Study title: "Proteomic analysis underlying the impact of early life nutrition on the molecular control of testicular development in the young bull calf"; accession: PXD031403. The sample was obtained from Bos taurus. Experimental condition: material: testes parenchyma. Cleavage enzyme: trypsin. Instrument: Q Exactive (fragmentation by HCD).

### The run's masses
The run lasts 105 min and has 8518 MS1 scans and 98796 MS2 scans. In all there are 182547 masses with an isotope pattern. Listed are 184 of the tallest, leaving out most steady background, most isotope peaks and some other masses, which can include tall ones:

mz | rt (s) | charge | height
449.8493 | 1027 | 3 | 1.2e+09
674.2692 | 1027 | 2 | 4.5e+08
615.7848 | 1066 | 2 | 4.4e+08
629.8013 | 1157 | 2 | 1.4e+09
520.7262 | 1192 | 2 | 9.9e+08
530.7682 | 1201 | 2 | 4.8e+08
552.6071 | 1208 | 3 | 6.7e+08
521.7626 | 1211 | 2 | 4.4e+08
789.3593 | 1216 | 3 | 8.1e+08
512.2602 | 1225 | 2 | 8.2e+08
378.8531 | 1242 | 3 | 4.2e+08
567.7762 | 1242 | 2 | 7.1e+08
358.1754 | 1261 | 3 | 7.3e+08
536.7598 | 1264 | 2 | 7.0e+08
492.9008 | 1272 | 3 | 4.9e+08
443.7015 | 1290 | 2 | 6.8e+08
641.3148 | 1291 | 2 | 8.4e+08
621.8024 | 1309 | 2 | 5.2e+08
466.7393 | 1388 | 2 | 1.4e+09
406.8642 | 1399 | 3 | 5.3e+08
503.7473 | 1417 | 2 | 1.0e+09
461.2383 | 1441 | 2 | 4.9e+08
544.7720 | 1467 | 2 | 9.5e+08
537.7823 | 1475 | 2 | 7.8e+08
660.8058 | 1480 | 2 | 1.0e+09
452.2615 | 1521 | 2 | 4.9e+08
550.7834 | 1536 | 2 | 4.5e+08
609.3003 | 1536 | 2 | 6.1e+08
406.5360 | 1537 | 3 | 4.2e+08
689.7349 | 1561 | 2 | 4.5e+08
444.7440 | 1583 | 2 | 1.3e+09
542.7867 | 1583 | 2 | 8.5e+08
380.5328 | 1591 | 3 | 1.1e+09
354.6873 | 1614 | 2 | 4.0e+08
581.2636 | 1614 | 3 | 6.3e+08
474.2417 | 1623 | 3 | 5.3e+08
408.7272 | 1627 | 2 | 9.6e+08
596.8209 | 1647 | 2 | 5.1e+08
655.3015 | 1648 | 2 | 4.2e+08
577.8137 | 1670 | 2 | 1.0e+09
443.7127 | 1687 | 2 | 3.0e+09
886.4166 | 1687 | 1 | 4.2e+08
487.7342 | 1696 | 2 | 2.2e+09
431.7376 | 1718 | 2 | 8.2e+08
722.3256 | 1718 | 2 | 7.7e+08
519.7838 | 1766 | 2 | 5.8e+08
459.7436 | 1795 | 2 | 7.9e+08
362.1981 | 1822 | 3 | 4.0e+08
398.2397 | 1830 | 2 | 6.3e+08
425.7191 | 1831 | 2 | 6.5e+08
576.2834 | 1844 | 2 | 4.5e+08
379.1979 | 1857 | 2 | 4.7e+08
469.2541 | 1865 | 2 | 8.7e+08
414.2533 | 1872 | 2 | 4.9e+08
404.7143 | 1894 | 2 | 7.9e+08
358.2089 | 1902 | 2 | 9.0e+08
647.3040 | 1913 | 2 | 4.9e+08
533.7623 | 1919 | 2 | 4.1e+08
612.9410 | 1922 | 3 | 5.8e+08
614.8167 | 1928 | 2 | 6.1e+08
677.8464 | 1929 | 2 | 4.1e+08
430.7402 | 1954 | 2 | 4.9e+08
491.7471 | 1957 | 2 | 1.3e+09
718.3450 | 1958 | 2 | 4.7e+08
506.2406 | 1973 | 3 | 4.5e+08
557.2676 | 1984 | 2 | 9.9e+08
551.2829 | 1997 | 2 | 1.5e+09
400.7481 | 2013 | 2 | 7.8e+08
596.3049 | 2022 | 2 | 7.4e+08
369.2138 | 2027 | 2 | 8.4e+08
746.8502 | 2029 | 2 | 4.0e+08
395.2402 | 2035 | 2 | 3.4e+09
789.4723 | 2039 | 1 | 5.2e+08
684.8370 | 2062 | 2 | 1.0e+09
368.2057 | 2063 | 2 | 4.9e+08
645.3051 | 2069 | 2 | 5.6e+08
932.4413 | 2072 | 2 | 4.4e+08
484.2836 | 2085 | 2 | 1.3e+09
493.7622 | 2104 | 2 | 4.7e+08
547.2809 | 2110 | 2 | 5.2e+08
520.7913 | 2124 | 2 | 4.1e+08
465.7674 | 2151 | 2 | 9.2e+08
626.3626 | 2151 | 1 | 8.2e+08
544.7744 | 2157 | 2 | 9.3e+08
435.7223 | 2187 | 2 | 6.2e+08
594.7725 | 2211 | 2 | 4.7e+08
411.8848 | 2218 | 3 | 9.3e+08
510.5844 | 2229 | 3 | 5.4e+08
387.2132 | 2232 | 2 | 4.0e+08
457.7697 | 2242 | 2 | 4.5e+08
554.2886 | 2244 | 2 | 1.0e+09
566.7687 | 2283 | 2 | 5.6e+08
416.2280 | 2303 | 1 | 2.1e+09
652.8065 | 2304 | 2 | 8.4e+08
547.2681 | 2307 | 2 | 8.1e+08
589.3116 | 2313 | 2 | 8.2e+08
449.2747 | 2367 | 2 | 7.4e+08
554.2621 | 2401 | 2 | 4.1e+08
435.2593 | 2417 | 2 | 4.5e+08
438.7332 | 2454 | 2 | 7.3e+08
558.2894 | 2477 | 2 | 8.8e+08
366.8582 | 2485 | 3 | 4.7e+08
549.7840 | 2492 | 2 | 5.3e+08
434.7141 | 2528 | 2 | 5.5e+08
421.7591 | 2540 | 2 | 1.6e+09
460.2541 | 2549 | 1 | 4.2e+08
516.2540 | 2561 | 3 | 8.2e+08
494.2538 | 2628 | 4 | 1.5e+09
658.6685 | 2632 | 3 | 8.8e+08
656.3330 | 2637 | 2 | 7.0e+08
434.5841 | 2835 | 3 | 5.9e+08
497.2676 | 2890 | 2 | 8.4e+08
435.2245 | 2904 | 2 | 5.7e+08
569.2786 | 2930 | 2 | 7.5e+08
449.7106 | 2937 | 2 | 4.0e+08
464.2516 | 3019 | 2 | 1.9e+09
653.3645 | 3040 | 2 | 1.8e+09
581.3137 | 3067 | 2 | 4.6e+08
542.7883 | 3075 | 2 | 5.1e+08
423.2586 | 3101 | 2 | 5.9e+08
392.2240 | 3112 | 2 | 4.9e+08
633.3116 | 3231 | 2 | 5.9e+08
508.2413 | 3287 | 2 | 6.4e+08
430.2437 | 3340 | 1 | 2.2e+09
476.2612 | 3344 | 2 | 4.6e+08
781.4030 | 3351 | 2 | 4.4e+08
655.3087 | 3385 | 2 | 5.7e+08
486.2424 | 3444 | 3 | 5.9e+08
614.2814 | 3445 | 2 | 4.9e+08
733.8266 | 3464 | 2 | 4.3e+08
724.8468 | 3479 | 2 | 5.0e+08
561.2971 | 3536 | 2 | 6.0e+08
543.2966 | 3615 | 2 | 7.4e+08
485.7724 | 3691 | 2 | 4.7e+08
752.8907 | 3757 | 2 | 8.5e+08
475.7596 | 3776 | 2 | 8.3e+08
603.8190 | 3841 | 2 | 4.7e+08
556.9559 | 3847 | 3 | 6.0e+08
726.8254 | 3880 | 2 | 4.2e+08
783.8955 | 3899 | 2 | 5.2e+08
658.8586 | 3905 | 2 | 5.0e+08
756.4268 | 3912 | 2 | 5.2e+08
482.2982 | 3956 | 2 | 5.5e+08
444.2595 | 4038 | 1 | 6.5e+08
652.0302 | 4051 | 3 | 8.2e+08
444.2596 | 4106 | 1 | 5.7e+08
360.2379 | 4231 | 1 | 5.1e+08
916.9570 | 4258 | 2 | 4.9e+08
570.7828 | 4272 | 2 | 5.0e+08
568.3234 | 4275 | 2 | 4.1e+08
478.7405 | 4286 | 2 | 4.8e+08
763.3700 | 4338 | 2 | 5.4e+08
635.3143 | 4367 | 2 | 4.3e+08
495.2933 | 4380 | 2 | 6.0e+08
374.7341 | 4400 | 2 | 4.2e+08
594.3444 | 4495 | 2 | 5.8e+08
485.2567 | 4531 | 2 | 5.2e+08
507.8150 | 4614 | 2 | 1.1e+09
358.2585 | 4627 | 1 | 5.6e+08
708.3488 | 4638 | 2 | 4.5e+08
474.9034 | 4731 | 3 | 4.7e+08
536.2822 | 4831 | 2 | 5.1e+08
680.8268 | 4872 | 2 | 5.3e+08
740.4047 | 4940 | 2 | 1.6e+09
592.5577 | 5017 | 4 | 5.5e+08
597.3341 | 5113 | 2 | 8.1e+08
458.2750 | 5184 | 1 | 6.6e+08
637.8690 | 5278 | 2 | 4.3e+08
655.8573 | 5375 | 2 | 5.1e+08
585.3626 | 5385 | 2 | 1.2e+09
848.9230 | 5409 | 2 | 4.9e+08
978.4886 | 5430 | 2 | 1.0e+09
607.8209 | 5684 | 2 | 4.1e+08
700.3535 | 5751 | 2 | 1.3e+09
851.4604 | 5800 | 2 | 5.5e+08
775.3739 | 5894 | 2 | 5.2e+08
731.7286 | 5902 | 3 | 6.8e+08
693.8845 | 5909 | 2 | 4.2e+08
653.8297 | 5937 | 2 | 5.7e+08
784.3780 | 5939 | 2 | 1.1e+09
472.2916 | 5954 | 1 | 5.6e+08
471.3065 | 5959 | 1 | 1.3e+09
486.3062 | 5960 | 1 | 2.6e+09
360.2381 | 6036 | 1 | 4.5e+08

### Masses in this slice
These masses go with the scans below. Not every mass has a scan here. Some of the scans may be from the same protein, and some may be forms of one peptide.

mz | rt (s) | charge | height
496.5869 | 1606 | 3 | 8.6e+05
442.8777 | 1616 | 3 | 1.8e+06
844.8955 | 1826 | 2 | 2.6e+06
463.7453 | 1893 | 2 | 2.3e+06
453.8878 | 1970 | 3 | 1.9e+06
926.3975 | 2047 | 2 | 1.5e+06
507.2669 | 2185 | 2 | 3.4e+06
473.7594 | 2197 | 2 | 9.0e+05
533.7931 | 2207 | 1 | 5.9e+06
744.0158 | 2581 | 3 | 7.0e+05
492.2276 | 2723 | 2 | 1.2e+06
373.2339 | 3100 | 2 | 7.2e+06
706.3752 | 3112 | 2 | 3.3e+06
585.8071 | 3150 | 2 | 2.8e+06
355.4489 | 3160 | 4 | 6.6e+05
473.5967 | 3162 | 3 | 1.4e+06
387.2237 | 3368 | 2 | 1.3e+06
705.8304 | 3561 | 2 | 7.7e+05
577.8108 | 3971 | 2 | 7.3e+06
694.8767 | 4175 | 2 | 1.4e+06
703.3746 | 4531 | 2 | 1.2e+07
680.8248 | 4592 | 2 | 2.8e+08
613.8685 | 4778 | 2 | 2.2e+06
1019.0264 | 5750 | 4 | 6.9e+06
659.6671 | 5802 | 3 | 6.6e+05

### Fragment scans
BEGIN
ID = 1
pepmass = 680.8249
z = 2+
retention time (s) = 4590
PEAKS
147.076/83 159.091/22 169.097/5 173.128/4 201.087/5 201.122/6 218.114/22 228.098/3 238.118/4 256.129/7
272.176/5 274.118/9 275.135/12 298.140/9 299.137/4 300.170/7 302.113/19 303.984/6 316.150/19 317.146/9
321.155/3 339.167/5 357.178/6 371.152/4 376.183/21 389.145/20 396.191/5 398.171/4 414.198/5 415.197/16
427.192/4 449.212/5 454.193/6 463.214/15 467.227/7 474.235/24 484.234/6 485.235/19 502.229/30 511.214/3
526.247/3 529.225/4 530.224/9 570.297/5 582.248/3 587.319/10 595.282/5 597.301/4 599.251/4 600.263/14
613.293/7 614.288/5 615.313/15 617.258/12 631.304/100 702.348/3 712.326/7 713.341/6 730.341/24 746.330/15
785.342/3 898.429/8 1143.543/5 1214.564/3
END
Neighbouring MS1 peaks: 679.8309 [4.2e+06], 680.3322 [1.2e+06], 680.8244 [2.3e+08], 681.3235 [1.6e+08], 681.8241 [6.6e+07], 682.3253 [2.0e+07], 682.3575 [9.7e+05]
Marked peaks: 147.076: y1, 218.114: y2, 1143.543: b10, 1214.564: b11, 201.087: y2-NH3
Possible peptides:
- EQALEELVAC(cam)AQ	0.40
From: Ubiquitin associated protein 1 like (UBAP1L, A0A3Q1MN11), if the peptide is right

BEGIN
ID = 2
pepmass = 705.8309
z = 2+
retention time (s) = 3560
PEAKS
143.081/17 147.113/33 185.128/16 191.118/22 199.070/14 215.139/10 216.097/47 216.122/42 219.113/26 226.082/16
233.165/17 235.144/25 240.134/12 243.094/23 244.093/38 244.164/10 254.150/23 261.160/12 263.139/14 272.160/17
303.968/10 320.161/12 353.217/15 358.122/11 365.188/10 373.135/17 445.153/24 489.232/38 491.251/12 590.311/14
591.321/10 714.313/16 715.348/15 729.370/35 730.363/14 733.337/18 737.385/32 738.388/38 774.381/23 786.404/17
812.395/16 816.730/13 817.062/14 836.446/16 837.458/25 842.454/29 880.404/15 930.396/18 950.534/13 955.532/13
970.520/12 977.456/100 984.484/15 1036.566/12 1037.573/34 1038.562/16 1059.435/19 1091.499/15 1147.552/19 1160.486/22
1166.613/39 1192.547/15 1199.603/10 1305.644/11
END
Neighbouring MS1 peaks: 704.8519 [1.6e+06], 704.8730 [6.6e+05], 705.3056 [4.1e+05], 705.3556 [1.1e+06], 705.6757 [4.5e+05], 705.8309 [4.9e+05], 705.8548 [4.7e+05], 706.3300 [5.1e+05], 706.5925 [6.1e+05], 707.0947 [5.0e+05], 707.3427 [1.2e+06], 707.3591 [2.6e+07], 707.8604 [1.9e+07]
Marked peaks: 147.113: y1, 733.337: y6, 880.404: y7, 977.456: y8, 489.232: y8++, 1091.499: y9, 1192.547: y10, 219.113: b2, 320.161: b3, 191.118: a2
Possible peptides:
- FATNPFDQDVEK	0.99
From: Signal transducing adaptor molecule (STAM, A0AAA9SD62)

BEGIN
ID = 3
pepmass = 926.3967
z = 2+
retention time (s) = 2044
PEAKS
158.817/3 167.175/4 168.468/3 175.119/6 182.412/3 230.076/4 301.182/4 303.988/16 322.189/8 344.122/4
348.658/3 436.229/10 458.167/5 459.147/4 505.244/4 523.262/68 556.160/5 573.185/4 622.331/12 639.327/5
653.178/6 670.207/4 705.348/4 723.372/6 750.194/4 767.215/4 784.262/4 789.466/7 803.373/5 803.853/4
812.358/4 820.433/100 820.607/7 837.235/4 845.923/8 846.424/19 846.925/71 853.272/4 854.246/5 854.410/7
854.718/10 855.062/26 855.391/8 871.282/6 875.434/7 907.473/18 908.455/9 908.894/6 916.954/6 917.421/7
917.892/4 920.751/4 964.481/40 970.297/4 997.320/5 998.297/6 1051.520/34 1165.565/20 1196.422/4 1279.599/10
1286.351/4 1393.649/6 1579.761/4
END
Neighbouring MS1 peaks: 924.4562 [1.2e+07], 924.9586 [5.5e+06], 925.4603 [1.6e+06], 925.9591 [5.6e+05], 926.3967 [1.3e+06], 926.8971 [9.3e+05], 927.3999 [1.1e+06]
Marked peaks: 175.119: y1, 322.189: y2, 436.229: y3, 523.262: y4, 622.331: y5, 723.372: y6, 820.433: y7, 907.473: y8, 964.481: y9, 1051.520: y10, 1165.565: y11, 1279.599: y12, 1393.649: y13, 230.076: b2, 344.122: b4, 459.147: b5, 573.185: b6, 505.244: y4-H2O, 556.160: b6-NH3, 670.207: b7-NH3, 784.262: b8-NH3, 871.282: b9-NH3, 917.892: p-NH3++
Possible peptides:
- DNGGDNNNSGSPTVSNFR	0.99
From: TSC22 domain family protein 3 (TSC22D3, A0A3Q1MAJ3)

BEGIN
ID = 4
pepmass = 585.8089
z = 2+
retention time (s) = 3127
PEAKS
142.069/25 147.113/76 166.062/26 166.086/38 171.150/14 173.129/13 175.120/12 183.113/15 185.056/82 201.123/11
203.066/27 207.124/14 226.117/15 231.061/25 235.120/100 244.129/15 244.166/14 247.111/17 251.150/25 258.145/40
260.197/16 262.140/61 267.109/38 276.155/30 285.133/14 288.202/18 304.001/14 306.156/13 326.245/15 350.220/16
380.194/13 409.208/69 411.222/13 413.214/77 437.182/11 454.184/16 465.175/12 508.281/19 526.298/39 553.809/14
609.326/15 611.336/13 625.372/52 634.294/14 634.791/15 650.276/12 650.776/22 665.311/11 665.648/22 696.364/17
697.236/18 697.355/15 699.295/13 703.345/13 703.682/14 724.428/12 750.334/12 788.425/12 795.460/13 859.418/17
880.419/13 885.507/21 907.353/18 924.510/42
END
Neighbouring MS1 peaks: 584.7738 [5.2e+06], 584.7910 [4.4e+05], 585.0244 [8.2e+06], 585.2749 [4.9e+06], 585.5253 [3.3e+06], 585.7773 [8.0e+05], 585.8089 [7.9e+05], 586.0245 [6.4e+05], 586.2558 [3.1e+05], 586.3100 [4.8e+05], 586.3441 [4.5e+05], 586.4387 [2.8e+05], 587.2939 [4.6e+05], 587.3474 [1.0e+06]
Marked peaks: 147.113: y1, 411.222: y3, 611.336: y5, 724.428: y6, 795.460: y7, 924.510: y8, 247.111: b2, 183.113: b2-CH4SO, 553.809: p-CH4SO++
Possible peptides:
- VM(ox)EALSLYTK	0.90
From: Signal transducing adaptor molecule (STAM, A0AAA9SD62)

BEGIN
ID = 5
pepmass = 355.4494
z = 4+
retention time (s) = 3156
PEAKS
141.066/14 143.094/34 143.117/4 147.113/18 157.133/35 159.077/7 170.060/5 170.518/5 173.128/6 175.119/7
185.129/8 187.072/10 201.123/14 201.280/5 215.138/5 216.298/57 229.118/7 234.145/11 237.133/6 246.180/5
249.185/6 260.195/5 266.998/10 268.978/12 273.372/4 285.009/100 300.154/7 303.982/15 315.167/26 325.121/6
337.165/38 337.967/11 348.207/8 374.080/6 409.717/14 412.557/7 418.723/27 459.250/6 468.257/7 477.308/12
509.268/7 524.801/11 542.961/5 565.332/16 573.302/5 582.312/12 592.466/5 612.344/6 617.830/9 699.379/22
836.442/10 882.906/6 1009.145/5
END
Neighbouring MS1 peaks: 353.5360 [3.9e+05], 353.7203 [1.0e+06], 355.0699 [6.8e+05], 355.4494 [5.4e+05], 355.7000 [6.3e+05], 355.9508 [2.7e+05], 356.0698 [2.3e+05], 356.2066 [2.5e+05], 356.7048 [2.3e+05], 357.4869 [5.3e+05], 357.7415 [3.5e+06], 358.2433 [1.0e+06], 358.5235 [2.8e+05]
Marked peaks: 147.113: y1, 234.145: y2, 612.344: y5, 699.379: y6, 836.442: y7, 418.723: y7++, 468.257: y8++, 524.801: y9++, 582.312: y10++, 617.830: y11++, 185.129: b2, 409.717: y7-H2O++, 459.250: y8-H2O++, 573.302: y10-H2O++, 565.332: b6-H2O, 157.133: a2, 300.154: int. LAD
Possible peptides:
- ALADLVHSHLQSK	0.99
From: Ferrochelatase, mitochondrial (FECH, P22600)

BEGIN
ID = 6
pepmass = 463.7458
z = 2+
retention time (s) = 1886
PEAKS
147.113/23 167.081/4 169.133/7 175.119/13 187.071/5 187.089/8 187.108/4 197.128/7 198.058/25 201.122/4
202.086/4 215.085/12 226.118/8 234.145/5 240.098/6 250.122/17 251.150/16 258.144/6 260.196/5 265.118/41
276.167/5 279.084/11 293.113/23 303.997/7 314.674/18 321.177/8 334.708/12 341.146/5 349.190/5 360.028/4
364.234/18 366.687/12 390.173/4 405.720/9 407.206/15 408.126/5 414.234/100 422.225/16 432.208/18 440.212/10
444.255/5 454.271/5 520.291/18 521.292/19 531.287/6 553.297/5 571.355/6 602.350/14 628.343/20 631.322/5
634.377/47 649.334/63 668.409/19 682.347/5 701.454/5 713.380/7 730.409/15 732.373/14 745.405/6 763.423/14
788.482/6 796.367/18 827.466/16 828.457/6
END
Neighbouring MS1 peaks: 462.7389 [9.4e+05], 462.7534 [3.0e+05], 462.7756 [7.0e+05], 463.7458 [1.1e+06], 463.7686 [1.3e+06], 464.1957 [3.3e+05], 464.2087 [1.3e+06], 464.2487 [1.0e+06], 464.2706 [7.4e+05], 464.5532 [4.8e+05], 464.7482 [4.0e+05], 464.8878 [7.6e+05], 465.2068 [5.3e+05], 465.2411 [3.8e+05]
Marked peaks: 147.113: y1, 234.145: y2, 321.177: y3, 422.225: y4, 521.292: y5, 634.377: y6, 763.423: y7, 293.113: b2, 745.405: y7-H2O, 265.118: a2
Possible peptides:
- YELVTSSK	0.99
From: Cytochrome P450 20A1 (CYP20A1, Q5E980)
Probably co-isolated: MM(ox)EIMTR (2+), giving 175.119: y1, 276.167: y2, 279.084: b2, 407.206: y3, 408.126: b3, 520.291: y4, 649.334: y5, 796.367: y6

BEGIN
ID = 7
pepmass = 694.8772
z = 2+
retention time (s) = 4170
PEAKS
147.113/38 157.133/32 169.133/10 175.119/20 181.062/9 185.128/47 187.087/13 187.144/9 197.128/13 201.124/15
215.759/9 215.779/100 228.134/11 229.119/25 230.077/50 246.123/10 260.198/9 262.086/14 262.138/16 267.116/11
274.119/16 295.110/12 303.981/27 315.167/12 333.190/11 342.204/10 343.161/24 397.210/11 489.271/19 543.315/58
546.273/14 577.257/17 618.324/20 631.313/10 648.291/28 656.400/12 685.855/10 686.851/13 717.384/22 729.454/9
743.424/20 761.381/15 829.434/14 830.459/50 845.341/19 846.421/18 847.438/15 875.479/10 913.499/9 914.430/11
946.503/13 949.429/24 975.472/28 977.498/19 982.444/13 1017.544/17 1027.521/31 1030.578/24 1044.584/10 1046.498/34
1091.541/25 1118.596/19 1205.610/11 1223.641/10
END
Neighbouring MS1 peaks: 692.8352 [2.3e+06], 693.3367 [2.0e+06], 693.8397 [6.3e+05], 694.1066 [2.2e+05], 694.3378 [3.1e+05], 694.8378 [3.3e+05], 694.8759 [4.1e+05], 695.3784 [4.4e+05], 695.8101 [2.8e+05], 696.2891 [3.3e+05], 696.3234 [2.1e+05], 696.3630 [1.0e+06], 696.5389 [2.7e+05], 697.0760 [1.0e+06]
Marked peaks: 147.113: y1, 262.138: y2, 543.315: y5, 656.400: y6, 743.424: y7, 830.459: y8, 977.498: y9, 1091.541: y10, 546.273: y10++, 185.128: b2, 913.499: y9-CH4SO, 157.133: a2, 397.210: int. PALD
Possible peptides:
- ALINM(ox)SSLPALDK	0.99
From: Nuclear cap-binding protein subunit 3 (NCBP3, E1BM89)
Probably co-isolated: DNLAEEVEGVASR (2+), giving 175.119: y1, 230.077: b2, 333.190: y3, 343.161: b3, 618.324: y6, 717.384: y7, 975.472: y9

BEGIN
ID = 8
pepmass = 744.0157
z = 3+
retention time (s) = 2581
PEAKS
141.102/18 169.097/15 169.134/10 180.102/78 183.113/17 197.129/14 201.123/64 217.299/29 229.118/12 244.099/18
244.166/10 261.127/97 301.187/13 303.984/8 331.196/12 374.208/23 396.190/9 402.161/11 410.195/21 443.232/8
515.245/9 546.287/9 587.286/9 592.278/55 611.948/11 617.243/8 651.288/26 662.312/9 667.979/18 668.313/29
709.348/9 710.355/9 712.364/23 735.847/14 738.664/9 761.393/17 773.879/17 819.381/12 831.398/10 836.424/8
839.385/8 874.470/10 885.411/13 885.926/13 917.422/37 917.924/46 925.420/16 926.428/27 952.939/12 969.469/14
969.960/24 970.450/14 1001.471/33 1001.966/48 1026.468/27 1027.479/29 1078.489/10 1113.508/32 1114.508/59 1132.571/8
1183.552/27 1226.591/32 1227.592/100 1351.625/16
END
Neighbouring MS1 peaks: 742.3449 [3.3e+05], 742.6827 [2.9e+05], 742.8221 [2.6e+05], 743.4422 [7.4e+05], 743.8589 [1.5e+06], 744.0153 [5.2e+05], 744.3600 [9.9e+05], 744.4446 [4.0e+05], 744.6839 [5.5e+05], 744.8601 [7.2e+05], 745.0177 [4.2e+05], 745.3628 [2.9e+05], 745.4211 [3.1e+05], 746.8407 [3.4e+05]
Marked peaks: 515.245: y8++, 1183.552: y10, 592.278: y10++, 917.422: y16++, 952.939: y17++, 1001.471: y18++, 667.979: y18+++, 229.118: b2, 735.847: y13-H2O++, 969.469: y18-CH4SO++, 201.123: a2, 668.313: y18+++ 13C, 917.924: y16++ 13C, 1001.966: y18++ 13C
Possible peptides:
- EVPAPM(ox)THPAPGGPEEQWQR	0.90
From: Zinc finger protein 512B (ZNF512B, E1BP84)
Probably co-isolated: LM(ox)LSTSEYSQSPK (2+), giving 244.166: y2, 261.127: b2, 331.196: y3, 546.287: y5, 709.348: y6, 1026.468: y9, 1113.508: y10, 1226.591: y11

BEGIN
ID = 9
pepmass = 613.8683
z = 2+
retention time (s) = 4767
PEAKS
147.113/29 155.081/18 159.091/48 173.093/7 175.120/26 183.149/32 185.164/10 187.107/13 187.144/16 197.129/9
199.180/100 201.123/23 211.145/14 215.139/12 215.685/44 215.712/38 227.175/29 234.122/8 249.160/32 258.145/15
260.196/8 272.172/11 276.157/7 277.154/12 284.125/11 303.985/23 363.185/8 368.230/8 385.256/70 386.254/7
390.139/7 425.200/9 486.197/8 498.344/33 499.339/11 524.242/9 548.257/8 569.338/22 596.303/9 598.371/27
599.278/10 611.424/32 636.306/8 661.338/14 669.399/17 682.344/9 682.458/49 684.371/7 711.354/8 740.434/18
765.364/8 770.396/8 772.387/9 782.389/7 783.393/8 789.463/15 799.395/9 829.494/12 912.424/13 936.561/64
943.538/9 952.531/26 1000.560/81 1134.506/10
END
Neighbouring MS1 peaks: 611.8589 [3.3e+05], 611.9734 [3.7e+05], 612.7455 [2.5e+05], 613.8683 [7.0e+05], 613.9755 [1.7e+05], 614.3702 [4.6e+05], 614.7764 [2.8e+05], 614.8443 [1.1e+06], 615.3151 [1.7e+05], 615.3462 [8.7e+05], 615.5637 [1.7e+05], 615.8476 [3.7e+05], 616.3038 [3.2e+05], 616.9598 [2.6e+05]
Marked peaks: 175.120: y1, 385.256: y3, 498.344: y4, 611.424: y5, 682.458: y6, 829.494: y7, 943.538: y8, 1000.560: y9, 227.175: b2, 368.230: y3-NH3, 936.561: y9-CH4SO, 599.278: b6-NH3, 199.180: a2
Possible peptides:
- LIGNM(ox)ALLPIR	0.99
From: Actin-related protein 2/3 complex subunit 3 (ARPC3, Q3T035)

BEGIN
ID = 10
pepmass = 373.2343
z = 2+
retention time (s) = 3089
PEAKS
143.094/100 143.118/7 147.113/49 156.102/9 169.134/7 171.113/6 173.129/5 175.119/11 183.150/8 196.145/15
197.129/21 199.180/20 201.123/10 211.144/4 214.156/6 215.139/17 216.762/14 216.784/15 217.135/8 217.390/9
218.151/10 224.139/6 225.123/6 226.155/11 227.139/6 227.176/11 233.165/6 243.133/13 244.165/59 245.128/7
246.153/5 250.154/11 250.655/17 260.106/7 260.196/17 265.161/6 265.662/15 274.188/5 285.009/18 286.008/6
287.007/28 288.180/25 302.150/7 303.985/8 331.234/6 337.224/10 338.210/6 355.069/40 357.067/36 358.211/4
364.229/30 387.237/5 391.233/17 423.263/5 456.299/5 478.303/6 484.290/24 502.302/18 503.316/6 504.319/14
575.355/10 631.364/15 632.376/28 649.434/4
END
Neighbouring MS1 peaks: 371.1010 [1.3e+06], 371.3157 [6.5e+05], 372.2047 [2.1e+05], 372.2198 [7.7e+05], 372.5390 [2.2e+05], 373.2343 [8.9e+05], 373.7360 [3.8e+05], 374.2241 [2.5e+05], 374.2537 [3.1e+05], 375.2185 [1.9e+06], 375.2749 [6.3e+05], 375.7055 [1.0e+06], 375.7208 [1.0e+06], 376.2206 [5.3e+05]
Marked peaks: 147.113: y1, 218.151: y2, 331.234: y3, 478.303: y4, 575.355: y5, 288.180: y5++, 632.376: y6, 171.113: b2, 201.123: y2-NH3, 250.154: b3-H2O, 143.118: a2, 364.229: p-H2O++, 302.150: int. GPF, 358.211: int. PFI
Possible peptides:
- LGPFIAK	0.98
From: Ferrochelatase, mitochondrial (FECH, P22600)

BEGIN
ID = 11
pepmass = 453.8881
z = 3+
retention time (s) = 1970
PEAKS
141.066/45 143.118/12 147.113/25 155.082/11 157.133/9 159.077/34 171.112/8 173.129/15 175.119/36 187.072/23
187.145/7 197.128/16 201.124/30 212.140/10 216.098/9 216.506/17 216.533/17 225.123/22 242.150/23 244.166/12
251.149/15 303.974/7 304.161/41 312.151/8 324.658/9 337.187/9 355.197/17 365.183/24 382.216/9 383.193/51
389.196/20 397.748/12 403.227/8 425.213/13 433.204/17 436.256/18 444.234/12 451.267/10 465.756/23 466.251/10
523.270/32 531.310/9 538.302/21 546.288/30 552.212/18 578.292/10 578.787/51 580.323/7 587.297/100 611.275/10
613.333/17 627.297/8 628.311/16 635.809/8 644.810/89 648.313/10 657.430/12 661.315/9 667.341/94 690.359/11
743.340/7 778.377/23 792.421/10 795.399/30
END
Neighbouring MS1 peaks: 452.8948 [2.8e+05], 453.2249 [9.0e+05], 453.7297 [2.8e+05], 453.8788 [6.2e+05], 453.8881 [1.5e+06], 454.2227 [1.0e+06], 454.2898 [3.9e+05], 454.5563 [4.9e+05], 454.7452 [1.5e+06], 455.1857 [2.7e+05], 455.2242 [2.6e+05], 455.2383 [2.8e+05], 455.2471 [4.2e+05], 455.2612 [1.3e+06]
Marked peaks: 175.119: y1, 304.161: y2, 433.204: y3, 546.288: y4, 661.315: y5, 465.756: y7++, 523.270: y8++, 587.297: y9++, 644.810: y10++, 187.072: b2, 578.292: y9-H2O++, 578.787: y9-NH3++, 635.809: y10-H2O++, 159.077: a2
Possible peptides:
- ADQDRLDLEER	0.99
From: Structural maintenance of chromosomes protein 1A (SMC1A, O97593)

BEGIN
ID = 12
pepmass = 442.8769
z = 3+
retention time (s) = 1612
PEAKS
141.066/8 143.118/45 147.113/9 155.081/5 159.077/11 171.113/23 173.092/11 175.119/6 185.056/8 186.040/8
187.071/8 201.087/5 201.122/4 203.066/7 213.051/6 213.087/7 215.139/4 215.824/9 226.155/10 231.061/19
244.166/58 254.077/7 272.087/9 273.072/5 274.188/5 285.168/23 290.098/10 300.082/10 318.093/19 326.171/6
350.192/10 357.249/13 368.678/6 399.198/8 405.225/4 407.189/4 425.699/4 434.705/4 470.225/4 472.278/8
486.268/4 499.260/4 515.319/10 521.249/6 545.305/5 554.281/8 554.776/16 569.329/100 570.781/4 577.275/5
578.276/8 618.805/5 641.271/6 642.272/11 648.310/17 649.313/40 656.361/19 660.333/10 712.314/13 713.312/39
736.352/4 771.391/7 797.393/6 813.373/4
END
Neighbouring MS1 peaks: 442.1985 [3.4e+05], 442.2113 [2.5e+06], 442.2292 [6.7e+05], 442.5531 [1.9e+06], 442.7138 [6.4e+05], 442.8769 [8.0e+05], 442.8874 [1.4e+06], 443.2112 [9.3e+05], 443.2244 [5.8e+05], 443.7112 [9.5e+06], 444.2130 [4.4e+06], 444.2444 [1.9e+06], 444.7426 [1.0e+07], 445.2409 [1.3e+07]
Marked peaks: 147.113: y1, 244.166: y2, 813.373: y7, 407.189: y7++, 521.249: y9++, 570.781: y10++, 187.071: b2, 226.155: y2-H2O, 159.077: a2
Possible peptides:
- GEVDLTHDSEPK	0.99
From: Nucleotide triphosphate diphosphatase NUDT15 (NUDT15, E1B7T3)

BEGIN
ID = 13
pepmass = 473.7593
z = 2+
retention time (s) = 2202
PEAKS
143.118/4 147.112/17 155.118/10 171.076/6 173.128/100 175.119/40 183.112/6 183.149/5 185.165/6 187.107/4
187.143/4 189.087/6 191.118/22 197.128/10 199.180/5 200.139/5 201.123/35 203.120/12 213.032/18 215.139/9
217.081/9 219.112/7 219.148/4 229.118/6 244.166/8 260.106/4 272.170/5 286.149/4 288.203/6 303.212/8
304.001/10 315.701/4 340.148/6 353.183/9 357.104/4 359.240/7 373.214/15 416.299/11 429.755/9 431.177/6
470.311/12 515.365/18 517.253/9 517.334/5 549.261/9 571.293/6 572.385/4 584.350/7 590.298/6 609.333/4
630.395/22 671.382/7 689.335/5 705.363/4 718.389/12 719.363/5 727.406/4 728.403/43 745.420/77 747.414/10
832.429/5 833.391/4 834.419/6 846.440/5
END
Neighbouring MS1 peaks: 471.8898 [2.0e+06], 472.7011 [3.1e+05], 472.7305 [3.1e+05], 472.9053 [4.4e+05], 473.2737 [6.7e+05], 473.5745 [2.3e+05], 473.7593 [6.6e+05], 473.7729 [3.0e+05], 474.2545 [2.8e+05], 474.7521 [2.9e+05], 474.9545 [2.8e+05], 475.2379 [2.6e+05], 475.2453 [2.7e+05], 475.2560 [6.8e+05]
Marked peaks: 175.119: y1, 470.311: y4, 584.350: y5, 671.382: y6, 728.403: y7, 219.112: b2, 191.118: a2
Possible peptides:
- AFGSNPVVR	0.98
From: Nuclear cap-binding protein subunit 3 (NCBP3, E1BM89)
Probably co-isolated: SLDDVIKR (2+), giving 201.123: b2, 303.212: y2, 416.299: y3, 431.177: b4, 515.365: y4, 630.395: y5, 745.420: y6

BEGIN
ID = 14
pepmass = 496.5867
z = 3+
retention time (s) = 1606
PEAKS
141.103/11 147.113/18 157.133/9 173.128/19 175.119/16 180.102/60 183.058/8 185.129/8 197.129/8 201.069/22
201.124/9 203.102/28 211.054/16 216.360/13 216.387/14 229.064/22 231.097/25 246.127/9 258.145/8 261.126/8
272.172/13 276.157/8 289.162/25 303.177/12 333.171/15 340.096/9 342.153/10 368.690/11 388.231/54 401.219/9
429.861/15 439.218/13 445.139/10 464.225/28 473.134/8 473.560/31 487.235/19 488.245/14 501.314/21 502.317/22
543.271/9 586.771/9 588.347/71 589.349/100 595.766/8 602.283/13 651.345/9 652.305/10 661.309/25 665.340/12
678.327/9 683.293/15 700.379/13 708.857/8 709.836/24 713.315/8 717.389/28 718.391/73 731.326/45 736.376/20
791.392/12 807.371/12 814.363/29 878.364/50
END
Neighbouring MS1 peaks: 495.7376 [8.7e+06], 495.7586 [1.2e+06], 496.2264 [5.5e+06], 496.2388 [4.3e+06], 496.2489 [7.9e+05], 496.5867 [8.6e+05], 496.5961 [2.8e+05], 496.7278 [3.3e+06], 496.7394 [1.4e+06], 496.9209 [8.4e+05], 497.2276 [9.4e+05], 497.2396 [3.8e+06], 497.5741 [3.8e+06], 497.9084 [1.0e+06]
Marked peaks: 147.113: y1, 651.345: y10++, 708.857: y11++, 814.363: b7, 464.225: b8++
Possible peptides:
- ADQDRLDLEERK	0.75
From: Structural maintenance of chromosomes protein 1A (SMC1A, O97593), if the peptide is right
Probably co-isolated: IM(ox)EYYEK (2+), giving 261.126: b2, 276.157: y2, 439.218: y3, 602.283: y4, 731.326: y5, 878.364: y6

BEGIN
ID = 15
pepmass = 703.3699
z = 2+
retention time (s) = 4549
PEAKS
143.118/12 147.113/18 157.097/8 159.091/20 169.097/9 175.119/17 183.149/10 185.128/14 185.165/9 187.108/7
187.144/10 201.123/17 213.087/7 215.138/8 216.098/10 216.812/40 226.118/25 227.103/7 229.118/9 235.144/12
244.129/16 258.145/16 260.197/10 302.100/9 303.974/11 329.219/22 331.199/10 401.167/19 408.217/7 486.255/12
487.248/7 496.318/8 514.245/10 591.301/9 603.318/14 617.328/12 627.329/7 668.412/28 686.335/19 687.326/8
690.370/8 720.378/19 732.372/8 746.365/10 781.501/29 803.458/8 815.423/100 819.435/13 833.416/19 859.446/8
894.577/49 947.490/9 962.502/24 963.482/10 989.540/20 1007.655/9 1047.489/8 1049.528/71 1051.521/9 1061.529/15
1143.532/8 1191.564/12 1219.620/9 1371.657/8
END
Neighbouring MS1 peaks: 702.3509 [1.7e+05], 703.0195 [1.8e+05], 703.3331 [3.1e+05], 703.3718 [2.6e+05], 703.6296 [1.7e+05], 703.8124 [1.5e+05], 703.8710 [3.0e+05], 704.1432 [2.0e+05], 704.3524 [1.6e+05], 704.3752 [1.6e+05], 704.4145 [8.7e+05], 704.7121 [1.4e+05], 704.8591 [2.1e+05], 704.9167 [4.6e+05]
Marked peaks: 175.119: y1, 617.328: y5, 815.423: y7, 408.217: y7++, 962.502: y8, 1049.528: y9, 1219.620: y11, 187.108: b2, 244.129: b3, 169.097: b2-H2O, 226.118: b3-H2O, 258.145: int. SGI
Possible peptides:
- VSGISFPTAEELR	0.99
From: Probable threonine--tRNA ligase, cytoplasmic (TARS2, F1MX06)

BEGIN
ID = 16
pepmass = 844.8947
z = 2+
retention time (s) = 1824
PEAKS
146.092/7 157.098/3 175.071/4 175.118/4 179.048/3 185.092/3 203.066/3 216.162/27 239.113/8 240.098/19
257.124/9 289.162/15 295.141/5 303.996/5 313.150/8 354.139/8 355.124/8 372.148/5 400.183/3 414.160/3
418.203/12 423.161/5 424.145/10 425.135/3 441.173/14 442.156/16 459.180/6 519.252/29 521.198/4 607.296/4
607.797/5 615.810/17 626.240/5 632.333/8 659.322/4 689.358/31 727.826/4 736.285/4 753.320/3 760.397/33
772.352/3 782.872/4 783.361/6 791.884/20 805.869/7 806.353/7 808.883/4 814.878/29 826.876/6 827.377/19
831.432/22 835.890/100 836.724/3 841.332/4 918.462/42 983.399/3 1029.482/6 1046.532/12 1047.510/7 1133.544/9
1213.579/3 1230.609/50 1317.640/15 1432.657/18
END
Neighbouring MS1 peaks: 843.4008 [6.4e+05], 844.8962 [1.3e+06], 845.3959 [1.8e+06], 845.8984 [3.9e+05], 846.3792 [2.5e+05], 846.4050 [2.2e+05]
Marked peaks: 175.118: y1, 289.162: y3, 418.203: y4, 519.252: y5, 632.333: y6, 689.358: y7, 760.397: y8, 831.432: y9, 918.462: y10, 1046.532: y11, 1133.544: y12, 1230.609: y13, 615.810: y13++, 1317.640: y14, 659.322: y14++, 1432.657: y15, 257.124: b2, 372.148: b3, 459.180: b4, 1029.482: y11-NH3, 1213.579: y13-NH3, 607.296: y13-NH3++, 772.352: y16-NH3++, 239.113: b2-H2O, 240.098: b2-NH3, 354.139: b3-H2O, 355.124: b3-NH3, 441.173: b4-H2O, 442.156: b4-NH3, 626.240: b6-NH3, 753.320: b7-H2O, 841.332: b8-NH3, 983.399: b10-NH3, 835.890: p-H2O++, 157.098: int. SP-CO, 175.071: int. DS-CO, 185.092: int. SP, 203.066: int. DS, 295.141: int. PSQ-H2O, 313.150: int. PSQ, 400.183: int. SPSQ, 607.797: y13-NH3++ 13C
Possible peptides:
- QQDSPSQSAAGLTEGGR	0.99
From: TSC22 domain family protein 3 (TSC22D3, A0A3Q1MAJ3)

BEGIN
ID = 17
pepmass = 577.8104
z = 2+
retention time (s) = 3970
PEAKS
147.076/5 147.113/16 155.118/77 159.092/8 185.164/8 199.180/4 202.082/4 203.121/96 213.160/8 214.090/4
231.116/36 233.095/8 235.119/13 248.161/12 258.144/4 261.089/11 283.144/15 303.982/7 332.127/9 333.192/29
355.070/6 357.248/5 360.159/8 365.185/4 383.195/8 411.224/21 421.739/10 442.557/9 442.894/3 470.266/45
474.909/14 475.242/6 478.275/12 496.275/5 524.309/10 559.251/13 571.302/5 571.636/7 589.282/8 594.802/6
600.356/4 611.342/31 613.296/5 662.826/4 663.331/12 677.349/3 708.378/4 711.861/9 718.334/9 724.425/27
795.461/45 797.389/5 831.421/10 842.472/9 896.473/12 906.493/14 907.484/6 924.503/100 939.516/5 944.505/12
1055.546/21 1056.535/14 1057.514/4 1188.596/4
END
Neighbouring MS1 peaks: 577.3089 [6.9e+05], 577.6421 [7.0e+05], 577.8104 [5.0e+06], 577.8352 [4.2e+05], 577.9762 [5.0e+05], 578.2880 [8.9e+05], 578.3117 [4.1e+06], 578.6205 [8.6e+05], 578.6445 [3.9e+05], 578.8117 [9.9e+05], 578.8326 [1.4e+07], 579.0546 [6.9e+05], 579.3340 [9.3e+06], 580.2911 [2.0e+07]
Compared with scan 4, this peptide measures about 16.00 Da lighter. Shared peaks include that scan's y1, y3, y5, y6, y7 and y8. Shifted by that mass: that scan's b2 to 231.116.
Marked peaks: 147.113: y1, 248.161: y2, 411.224: y3, 524.309: y4, 611.342: y5, 724.425: y6, 795.461: y7, 924.503: y8, 1055.546: y9, 231.116: b2, 360.159: b3, 906.493: y8-H2O, 907.484: y8-NH3, 613.296: b6-H2O, 203.121: a2, 233.095: int. ME-CO, 261.089: int. ME, 332.127: int. MEA
Possible peptides:
- VMEALSLYTK	0.99
From: Signal transducing adaptor molecule (STAM, A0AAA9SD62)

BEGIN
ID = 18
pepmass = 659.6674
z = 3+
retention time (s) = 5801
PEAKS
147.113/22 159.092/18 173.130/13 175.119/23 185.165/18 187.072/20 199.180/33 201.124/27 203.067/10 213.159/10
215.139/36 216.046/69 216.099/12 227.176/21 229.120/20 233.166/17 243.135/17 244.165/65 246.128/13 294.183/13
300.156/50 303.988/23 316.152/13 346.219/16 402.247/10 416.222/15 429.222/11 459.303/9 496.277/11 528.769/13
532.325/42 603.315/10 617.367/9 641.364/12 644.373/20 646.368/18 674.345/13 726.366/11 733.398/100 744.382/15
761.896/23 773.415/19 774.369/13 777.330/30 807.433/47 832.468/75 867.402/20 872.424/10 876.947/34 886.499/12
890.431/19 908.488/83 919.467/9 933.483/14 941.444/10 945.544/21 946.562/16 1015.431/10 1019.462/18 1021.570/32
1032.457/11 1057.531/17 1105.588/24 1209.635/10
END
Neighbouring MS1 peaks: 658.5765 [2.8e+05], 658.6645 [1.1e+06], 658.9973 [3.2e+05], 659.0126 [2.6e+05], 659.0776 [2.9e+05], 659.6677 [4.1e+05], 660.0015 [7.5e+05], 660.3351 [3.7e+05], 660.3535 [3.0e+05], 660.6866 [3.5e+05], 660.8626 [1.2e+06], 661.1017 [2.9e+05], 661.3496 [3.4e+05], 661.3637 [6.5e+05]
Marked peaks: 175.119: y1, 532.325: y4, 646.368: y5, 733.398: y6, 832.468: y7, 945.544: y8, 1105.588: y9, 203.067: b2, 316.152: b3, 872.424: b8, 1032.457: b9, 1015.431: b9-NH3
Possible peptides:
- SDLSQNVQC(cam)IVSNPLFR	0.99
From: CD58 molecule (CD58, A0AAA9S547)

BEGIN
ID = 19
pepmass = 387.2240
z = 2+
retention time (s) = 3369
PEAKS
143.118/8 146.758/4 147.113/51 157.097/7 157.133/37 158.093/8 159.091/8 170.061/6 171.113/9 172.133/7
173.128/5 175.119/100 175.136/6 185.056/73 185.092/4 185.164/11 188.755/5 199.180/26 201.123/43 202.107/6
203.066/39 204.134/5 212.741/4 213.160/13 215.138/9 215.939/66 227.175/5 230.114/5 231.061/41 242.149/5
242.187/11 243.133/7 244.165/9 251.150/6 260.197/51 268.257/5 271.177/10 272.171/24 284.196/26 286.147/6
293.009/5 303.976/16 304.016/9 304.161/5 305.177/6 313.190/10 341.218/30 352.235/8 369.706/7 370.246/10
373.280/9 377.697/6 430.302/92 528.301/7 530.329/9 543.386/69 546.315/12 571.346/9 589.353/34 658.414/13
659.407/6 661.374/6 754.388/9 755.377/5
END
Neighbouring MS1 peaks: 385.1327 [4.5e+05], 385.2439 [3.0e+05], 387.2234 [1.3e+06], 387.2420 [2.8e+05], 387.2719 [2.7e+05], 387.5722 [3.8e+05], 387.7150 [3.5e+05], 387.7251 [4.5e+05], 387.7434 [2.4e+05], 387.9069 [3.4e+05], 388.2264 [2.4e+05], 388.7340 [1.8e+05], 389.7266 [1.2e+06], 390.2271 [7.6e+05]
Marked peaks: 147.113: y1, 260.197: y2, 373.280: y3, 430.302: y4, 543.386: y5, 658.414: y6, 231.061: b2, 242.187: y2-H2O, 203.066: a2, 284.196: int. IGL
Possible peptides:
- DDIGLLK	0.65
- DDLGLLK	0.35
The I/L forms fit the peaks equally well.
From: Centromere/kinetochore protein zw10 homolog (ZW10, A0AAF6DLP6)

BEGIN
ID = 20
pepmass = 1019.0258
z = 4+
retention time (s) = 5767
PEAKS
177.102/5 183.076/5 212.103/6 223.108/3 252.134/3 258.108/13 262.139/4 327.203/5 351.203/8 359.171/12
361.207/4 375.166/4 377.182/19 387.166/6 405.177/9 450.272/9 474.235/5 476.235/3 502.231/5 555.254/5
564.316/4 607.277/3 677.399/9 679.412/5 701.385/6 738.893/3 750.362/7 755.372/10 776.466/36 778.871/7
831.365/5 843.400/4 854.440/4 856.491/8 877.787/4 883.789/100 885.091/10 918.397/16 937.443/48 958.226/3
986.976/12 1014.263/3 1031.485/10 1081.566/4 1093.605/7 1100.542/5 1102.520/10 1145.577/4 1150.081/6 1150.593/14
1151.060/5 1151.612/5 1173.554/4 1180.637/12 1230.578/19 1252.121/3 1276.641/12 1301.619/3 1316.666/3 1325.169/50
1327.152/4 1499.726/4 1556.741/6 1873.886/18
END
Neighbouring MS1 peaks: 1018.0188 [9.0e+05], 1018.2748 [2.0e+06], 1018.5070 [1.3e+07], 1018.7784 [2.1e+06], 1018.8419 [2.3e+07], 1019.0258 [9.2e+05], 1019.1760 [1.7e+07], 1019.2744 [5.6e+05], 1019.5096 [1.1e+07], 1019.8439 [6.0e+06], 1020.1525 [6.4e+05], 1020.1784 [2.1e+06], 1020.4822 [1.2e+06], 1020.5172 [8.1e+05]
Marked peaks: -
Possible peptides: no confident match
Seems to contain ions of: EAGFPPGVVNIVPGYGPTAGAAISSHMDVDK (3+), giving 258.108: b3, 262.139: y2, 361.207: y3, 405.177: b4, 476.235: y4, 502.231: b5, 607.277: y5, 755.372: b8, 831.365: y7, 854.440: b9, 918.397: y8, 1031.485: y9, 1081.566: b11, 1102.520: y10, 1173.554: y11, 1180.637: b12, 1230.578: y12, 1301.619: y13, 1499.726: y15, 1556.741: y16, 1873.886: y19

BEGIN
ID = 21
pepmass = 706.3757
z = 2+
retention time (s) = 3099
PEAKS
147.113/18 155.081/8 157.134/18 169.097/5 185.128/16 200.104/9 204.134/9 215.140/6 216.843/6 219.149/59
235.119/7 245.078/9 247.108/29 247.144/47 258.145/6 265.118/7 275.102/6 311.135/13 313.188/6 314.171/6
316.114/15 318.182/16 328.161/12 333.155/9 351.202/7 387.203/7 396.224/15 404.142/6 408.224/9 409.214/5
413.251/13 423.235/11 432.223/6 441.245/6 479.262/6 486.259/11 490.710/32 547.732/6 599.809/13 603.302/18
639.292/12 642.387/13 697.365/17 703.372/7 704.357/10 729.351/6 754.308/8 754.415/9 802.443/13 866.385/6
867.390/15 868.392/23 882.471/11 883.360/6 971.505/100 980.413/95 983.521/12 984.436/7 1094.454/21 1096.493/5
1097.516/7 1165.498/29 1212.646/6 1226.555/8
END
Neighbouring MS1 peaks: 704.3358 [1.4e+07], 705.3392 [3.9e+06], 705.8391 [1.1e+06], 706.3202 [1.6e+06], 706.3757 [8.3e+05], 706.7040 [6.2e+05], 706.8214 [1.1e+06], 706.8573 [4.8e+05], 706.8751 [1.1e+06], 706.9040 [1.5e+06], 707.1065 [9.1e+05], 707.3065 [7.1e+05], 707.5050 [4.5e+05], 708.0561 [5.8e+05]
Marked peaks: 147.113: y1, 603.302: y5, 704.357: y6, 409.214: y7++, 971.505: y9, 486.259: y9++, 1212.646: y12, 200.104: b2, 328.161: b4, 441.245: b5, 258.145: y2-H2O, 311.135: b4-NH3, 423.235: b5-H2O, 413.251: a5, 697.365: p-H2O++, 313.188: int. AAGI
Possible peptides:
- QAAGIPGITPTEEK	0.99
From: Cytochrome P450 20A1 (CYP20A1, Q5E980)
Probably co-isolated: VFANPEDC(cam)AGFGK (2+), giving 204.134: y2, 247.144: b2, 318.182: b3, 351.202: y3, 408.224: y4, 432.223: b4, 479.262: y5, 639.292: y6, 883.360: y8, 980.413: y9, 1094.454: y10, 1165.498: y11

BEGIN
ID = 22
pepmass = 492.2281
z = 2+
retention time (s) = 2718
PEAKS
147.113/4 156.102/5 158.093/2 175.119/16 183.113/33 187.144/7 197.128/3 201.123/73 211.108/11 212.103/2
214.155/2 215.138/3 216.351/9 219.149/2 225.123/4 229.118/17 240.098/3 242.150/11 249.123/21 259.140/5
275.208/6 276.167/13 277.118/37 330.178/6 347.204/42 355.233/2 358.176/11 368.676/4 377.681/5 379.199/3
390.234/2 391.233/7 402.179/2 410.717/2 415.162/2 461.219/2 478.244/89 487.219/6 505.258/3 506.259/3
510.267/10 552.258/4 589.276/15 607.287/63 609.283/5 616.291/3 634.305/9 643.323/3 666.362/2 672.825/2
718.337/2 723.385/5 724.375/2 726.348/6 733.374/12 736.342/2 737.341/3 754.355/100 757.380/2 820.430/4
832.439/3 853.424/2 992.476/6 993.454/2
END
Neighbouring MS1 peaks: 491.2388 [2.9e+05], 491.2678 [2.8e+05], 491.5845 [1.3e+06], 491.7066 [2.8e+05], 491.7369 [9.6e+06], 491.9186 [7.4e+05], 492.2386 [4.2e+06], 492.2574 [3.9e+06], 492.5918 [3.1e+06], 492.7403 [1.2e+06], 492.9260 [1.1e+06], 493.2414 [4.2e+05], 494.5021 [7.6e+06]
Marked peaks: 147.113: y1, 391.233: y3, 506.259: y4, 726.348: y6, 240.098: b2-H2O
Possible peptides:
- EQGYDPFK	0.90
From: Nucleotide triphosphate diphosphatase NUDT15 (NUDT15, E1B7T3)
Probably co-isolated: EVFEMATR (2+), giving 175.119: y1, 229.118: b2, 276.167: y2, 347.204: y3, 478.244: y4, 607.287: y5, 754.355: y6, 853.424: y7

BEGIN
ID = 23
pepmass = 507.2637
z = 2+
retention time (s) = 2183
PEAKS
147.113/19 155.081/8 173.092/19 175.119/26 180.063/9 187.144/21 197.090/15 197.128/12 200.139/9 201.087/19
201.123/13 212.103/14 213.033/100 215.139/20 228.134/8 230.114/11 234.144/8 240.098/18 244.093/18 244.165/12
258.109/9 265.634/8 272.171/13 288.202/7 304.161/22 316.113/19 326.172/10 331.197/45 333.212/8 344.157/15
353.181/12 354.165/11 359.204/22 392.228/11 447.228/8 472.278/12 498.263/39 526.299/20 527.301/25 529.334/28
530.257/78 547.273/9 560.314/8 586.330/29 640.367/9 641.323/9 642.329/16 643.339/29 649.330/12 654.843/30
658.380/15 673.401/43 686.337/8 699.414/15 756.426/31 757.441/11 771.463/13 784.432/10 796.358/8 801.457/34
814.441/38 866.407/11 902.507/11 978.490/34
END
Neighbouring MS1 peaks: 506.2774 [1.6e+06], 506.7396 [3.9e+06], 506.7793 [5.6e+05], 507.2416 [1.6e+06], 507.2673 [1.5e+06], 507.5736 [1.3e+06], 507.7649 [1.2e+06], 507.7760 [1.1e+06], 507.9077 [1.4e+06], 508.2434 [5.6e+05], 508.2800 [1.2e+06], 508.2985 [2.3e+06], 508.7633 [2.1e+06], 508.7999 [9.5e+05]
Marked peaks: 175.119: y1, 304.161: y2, 530.257: y4, 265.634: y4++, 643.339: y5, 756.426: y6, 258.109: b2, 240.098: b2-H2O, 353.181: b3-H2O, 354.165: b3-NH3, 230.114: a2, 498.263: p-H2O++
Possible peptides:
- QEILPEER	0.90
From: Cold shock domain-containing protein E1 (CSDE1, A0A3Q1ML77)

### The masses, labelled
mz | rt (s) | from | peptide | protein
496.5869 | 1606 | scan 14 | ADQDRLDLEERK (uncertain) | SMC1A, if the peptide is right
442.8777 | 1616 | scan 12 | GEVDLTHDSEPK | NUDT15
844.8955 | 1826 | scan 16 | QQDSPSQSAAGLTEGGR | TSC22D3
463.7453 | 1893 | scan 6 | YELVTSSK | CYP20A1
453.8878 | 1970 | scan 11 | ADQDRLDLEER | SMC1A
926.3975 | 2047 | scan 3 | DNGGDNNNSGSPTVSNFR | TSC22D3
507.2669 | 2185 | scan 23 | QEILPEER | CSDE1
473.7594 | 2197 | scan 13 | AFGSNPVVR | NCBP3
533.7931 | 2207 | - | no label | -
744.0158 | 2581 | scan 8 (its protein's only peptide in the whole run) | EVPAPM(ox)THPAPGGPEEQWQR | ZNF512B (rests on one peptide)
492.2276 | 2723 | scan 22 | EQGYDPFK | NUDT15
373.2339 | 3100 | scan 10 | LGPFIAK | FECH
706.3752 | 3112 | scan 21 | QAAGIPGITPTEEK | CYP20A1
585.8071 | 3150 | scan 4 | VM(ox)EALSLYTK | STAM
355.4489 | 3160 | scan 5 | ALADLVHSHLQSK | FECH
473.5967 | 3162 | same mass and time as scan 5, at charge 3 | ALADLVHSHLQSK | FECH
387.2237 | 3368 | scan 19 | DDIGLLK (I or L uncertain) | ZW10
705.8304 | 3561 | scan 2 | FATNPFDQDVEK | STAM
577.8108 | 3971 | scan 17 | VMEALSLYTK | STAM
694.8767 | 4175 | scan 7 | ALINM(ox)SSLPALDK | NCBP3
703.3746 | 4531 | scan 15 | VSGISFPTAEELR | TARS2
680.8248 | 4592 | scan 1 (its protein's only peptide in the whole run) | EQALEELVAC(cam)AQ (only a guess) | UBAP1L, if the peptide is right (rests on one peptide)
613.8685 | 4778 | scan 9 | LIGNM(ox)ALLPIR | ARPC3
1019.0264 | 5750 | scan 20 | no label | -
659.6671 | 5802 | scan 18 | SDLSQNVQC(cam)IVSNPLFR | CD58

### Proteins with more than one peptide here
- Scans 2, 4 and 17: 2 peptides of Signal transducing adaptor molecule (STAM, A0AAA9SD62). These scans cover residues 4-15 and 364-373 of its 550 residues.
- Scans 3 and 16: 2 peptides of TSC22 domain family protein 3 (TSC22D3, A0A3Q1MAJ3). These scans cover residues 98-114 and 192-209 of its 360 residues.
- Scans 5 and 10: 2 peptides of Ferrochelatase, mitochondrial (FECH, P22600). These scans cover residues 100-106 and 373-385 of its 416 residues.
- Scans 6 and 21: 2 peptides of Cytochrome P450 20A1 (CYP20A1, Q5E980). These scans cover residues 28-41 and 444-451 of its 462 residues.
- Scans 7 and 13: 2 peptides of Nuclear cap-binding protein subunit 3 (NCBP3, E1BM89). These scans cover residues 172-184 and 494-502 of its 610 residues.
- Scans 12 and 22: 2 peptides of Nucleotide triphosphate diphosphatase NUDT15 (NUDT15, E1B7T3). These scans cover residues 99-110 and 143-150 of its 176 residues.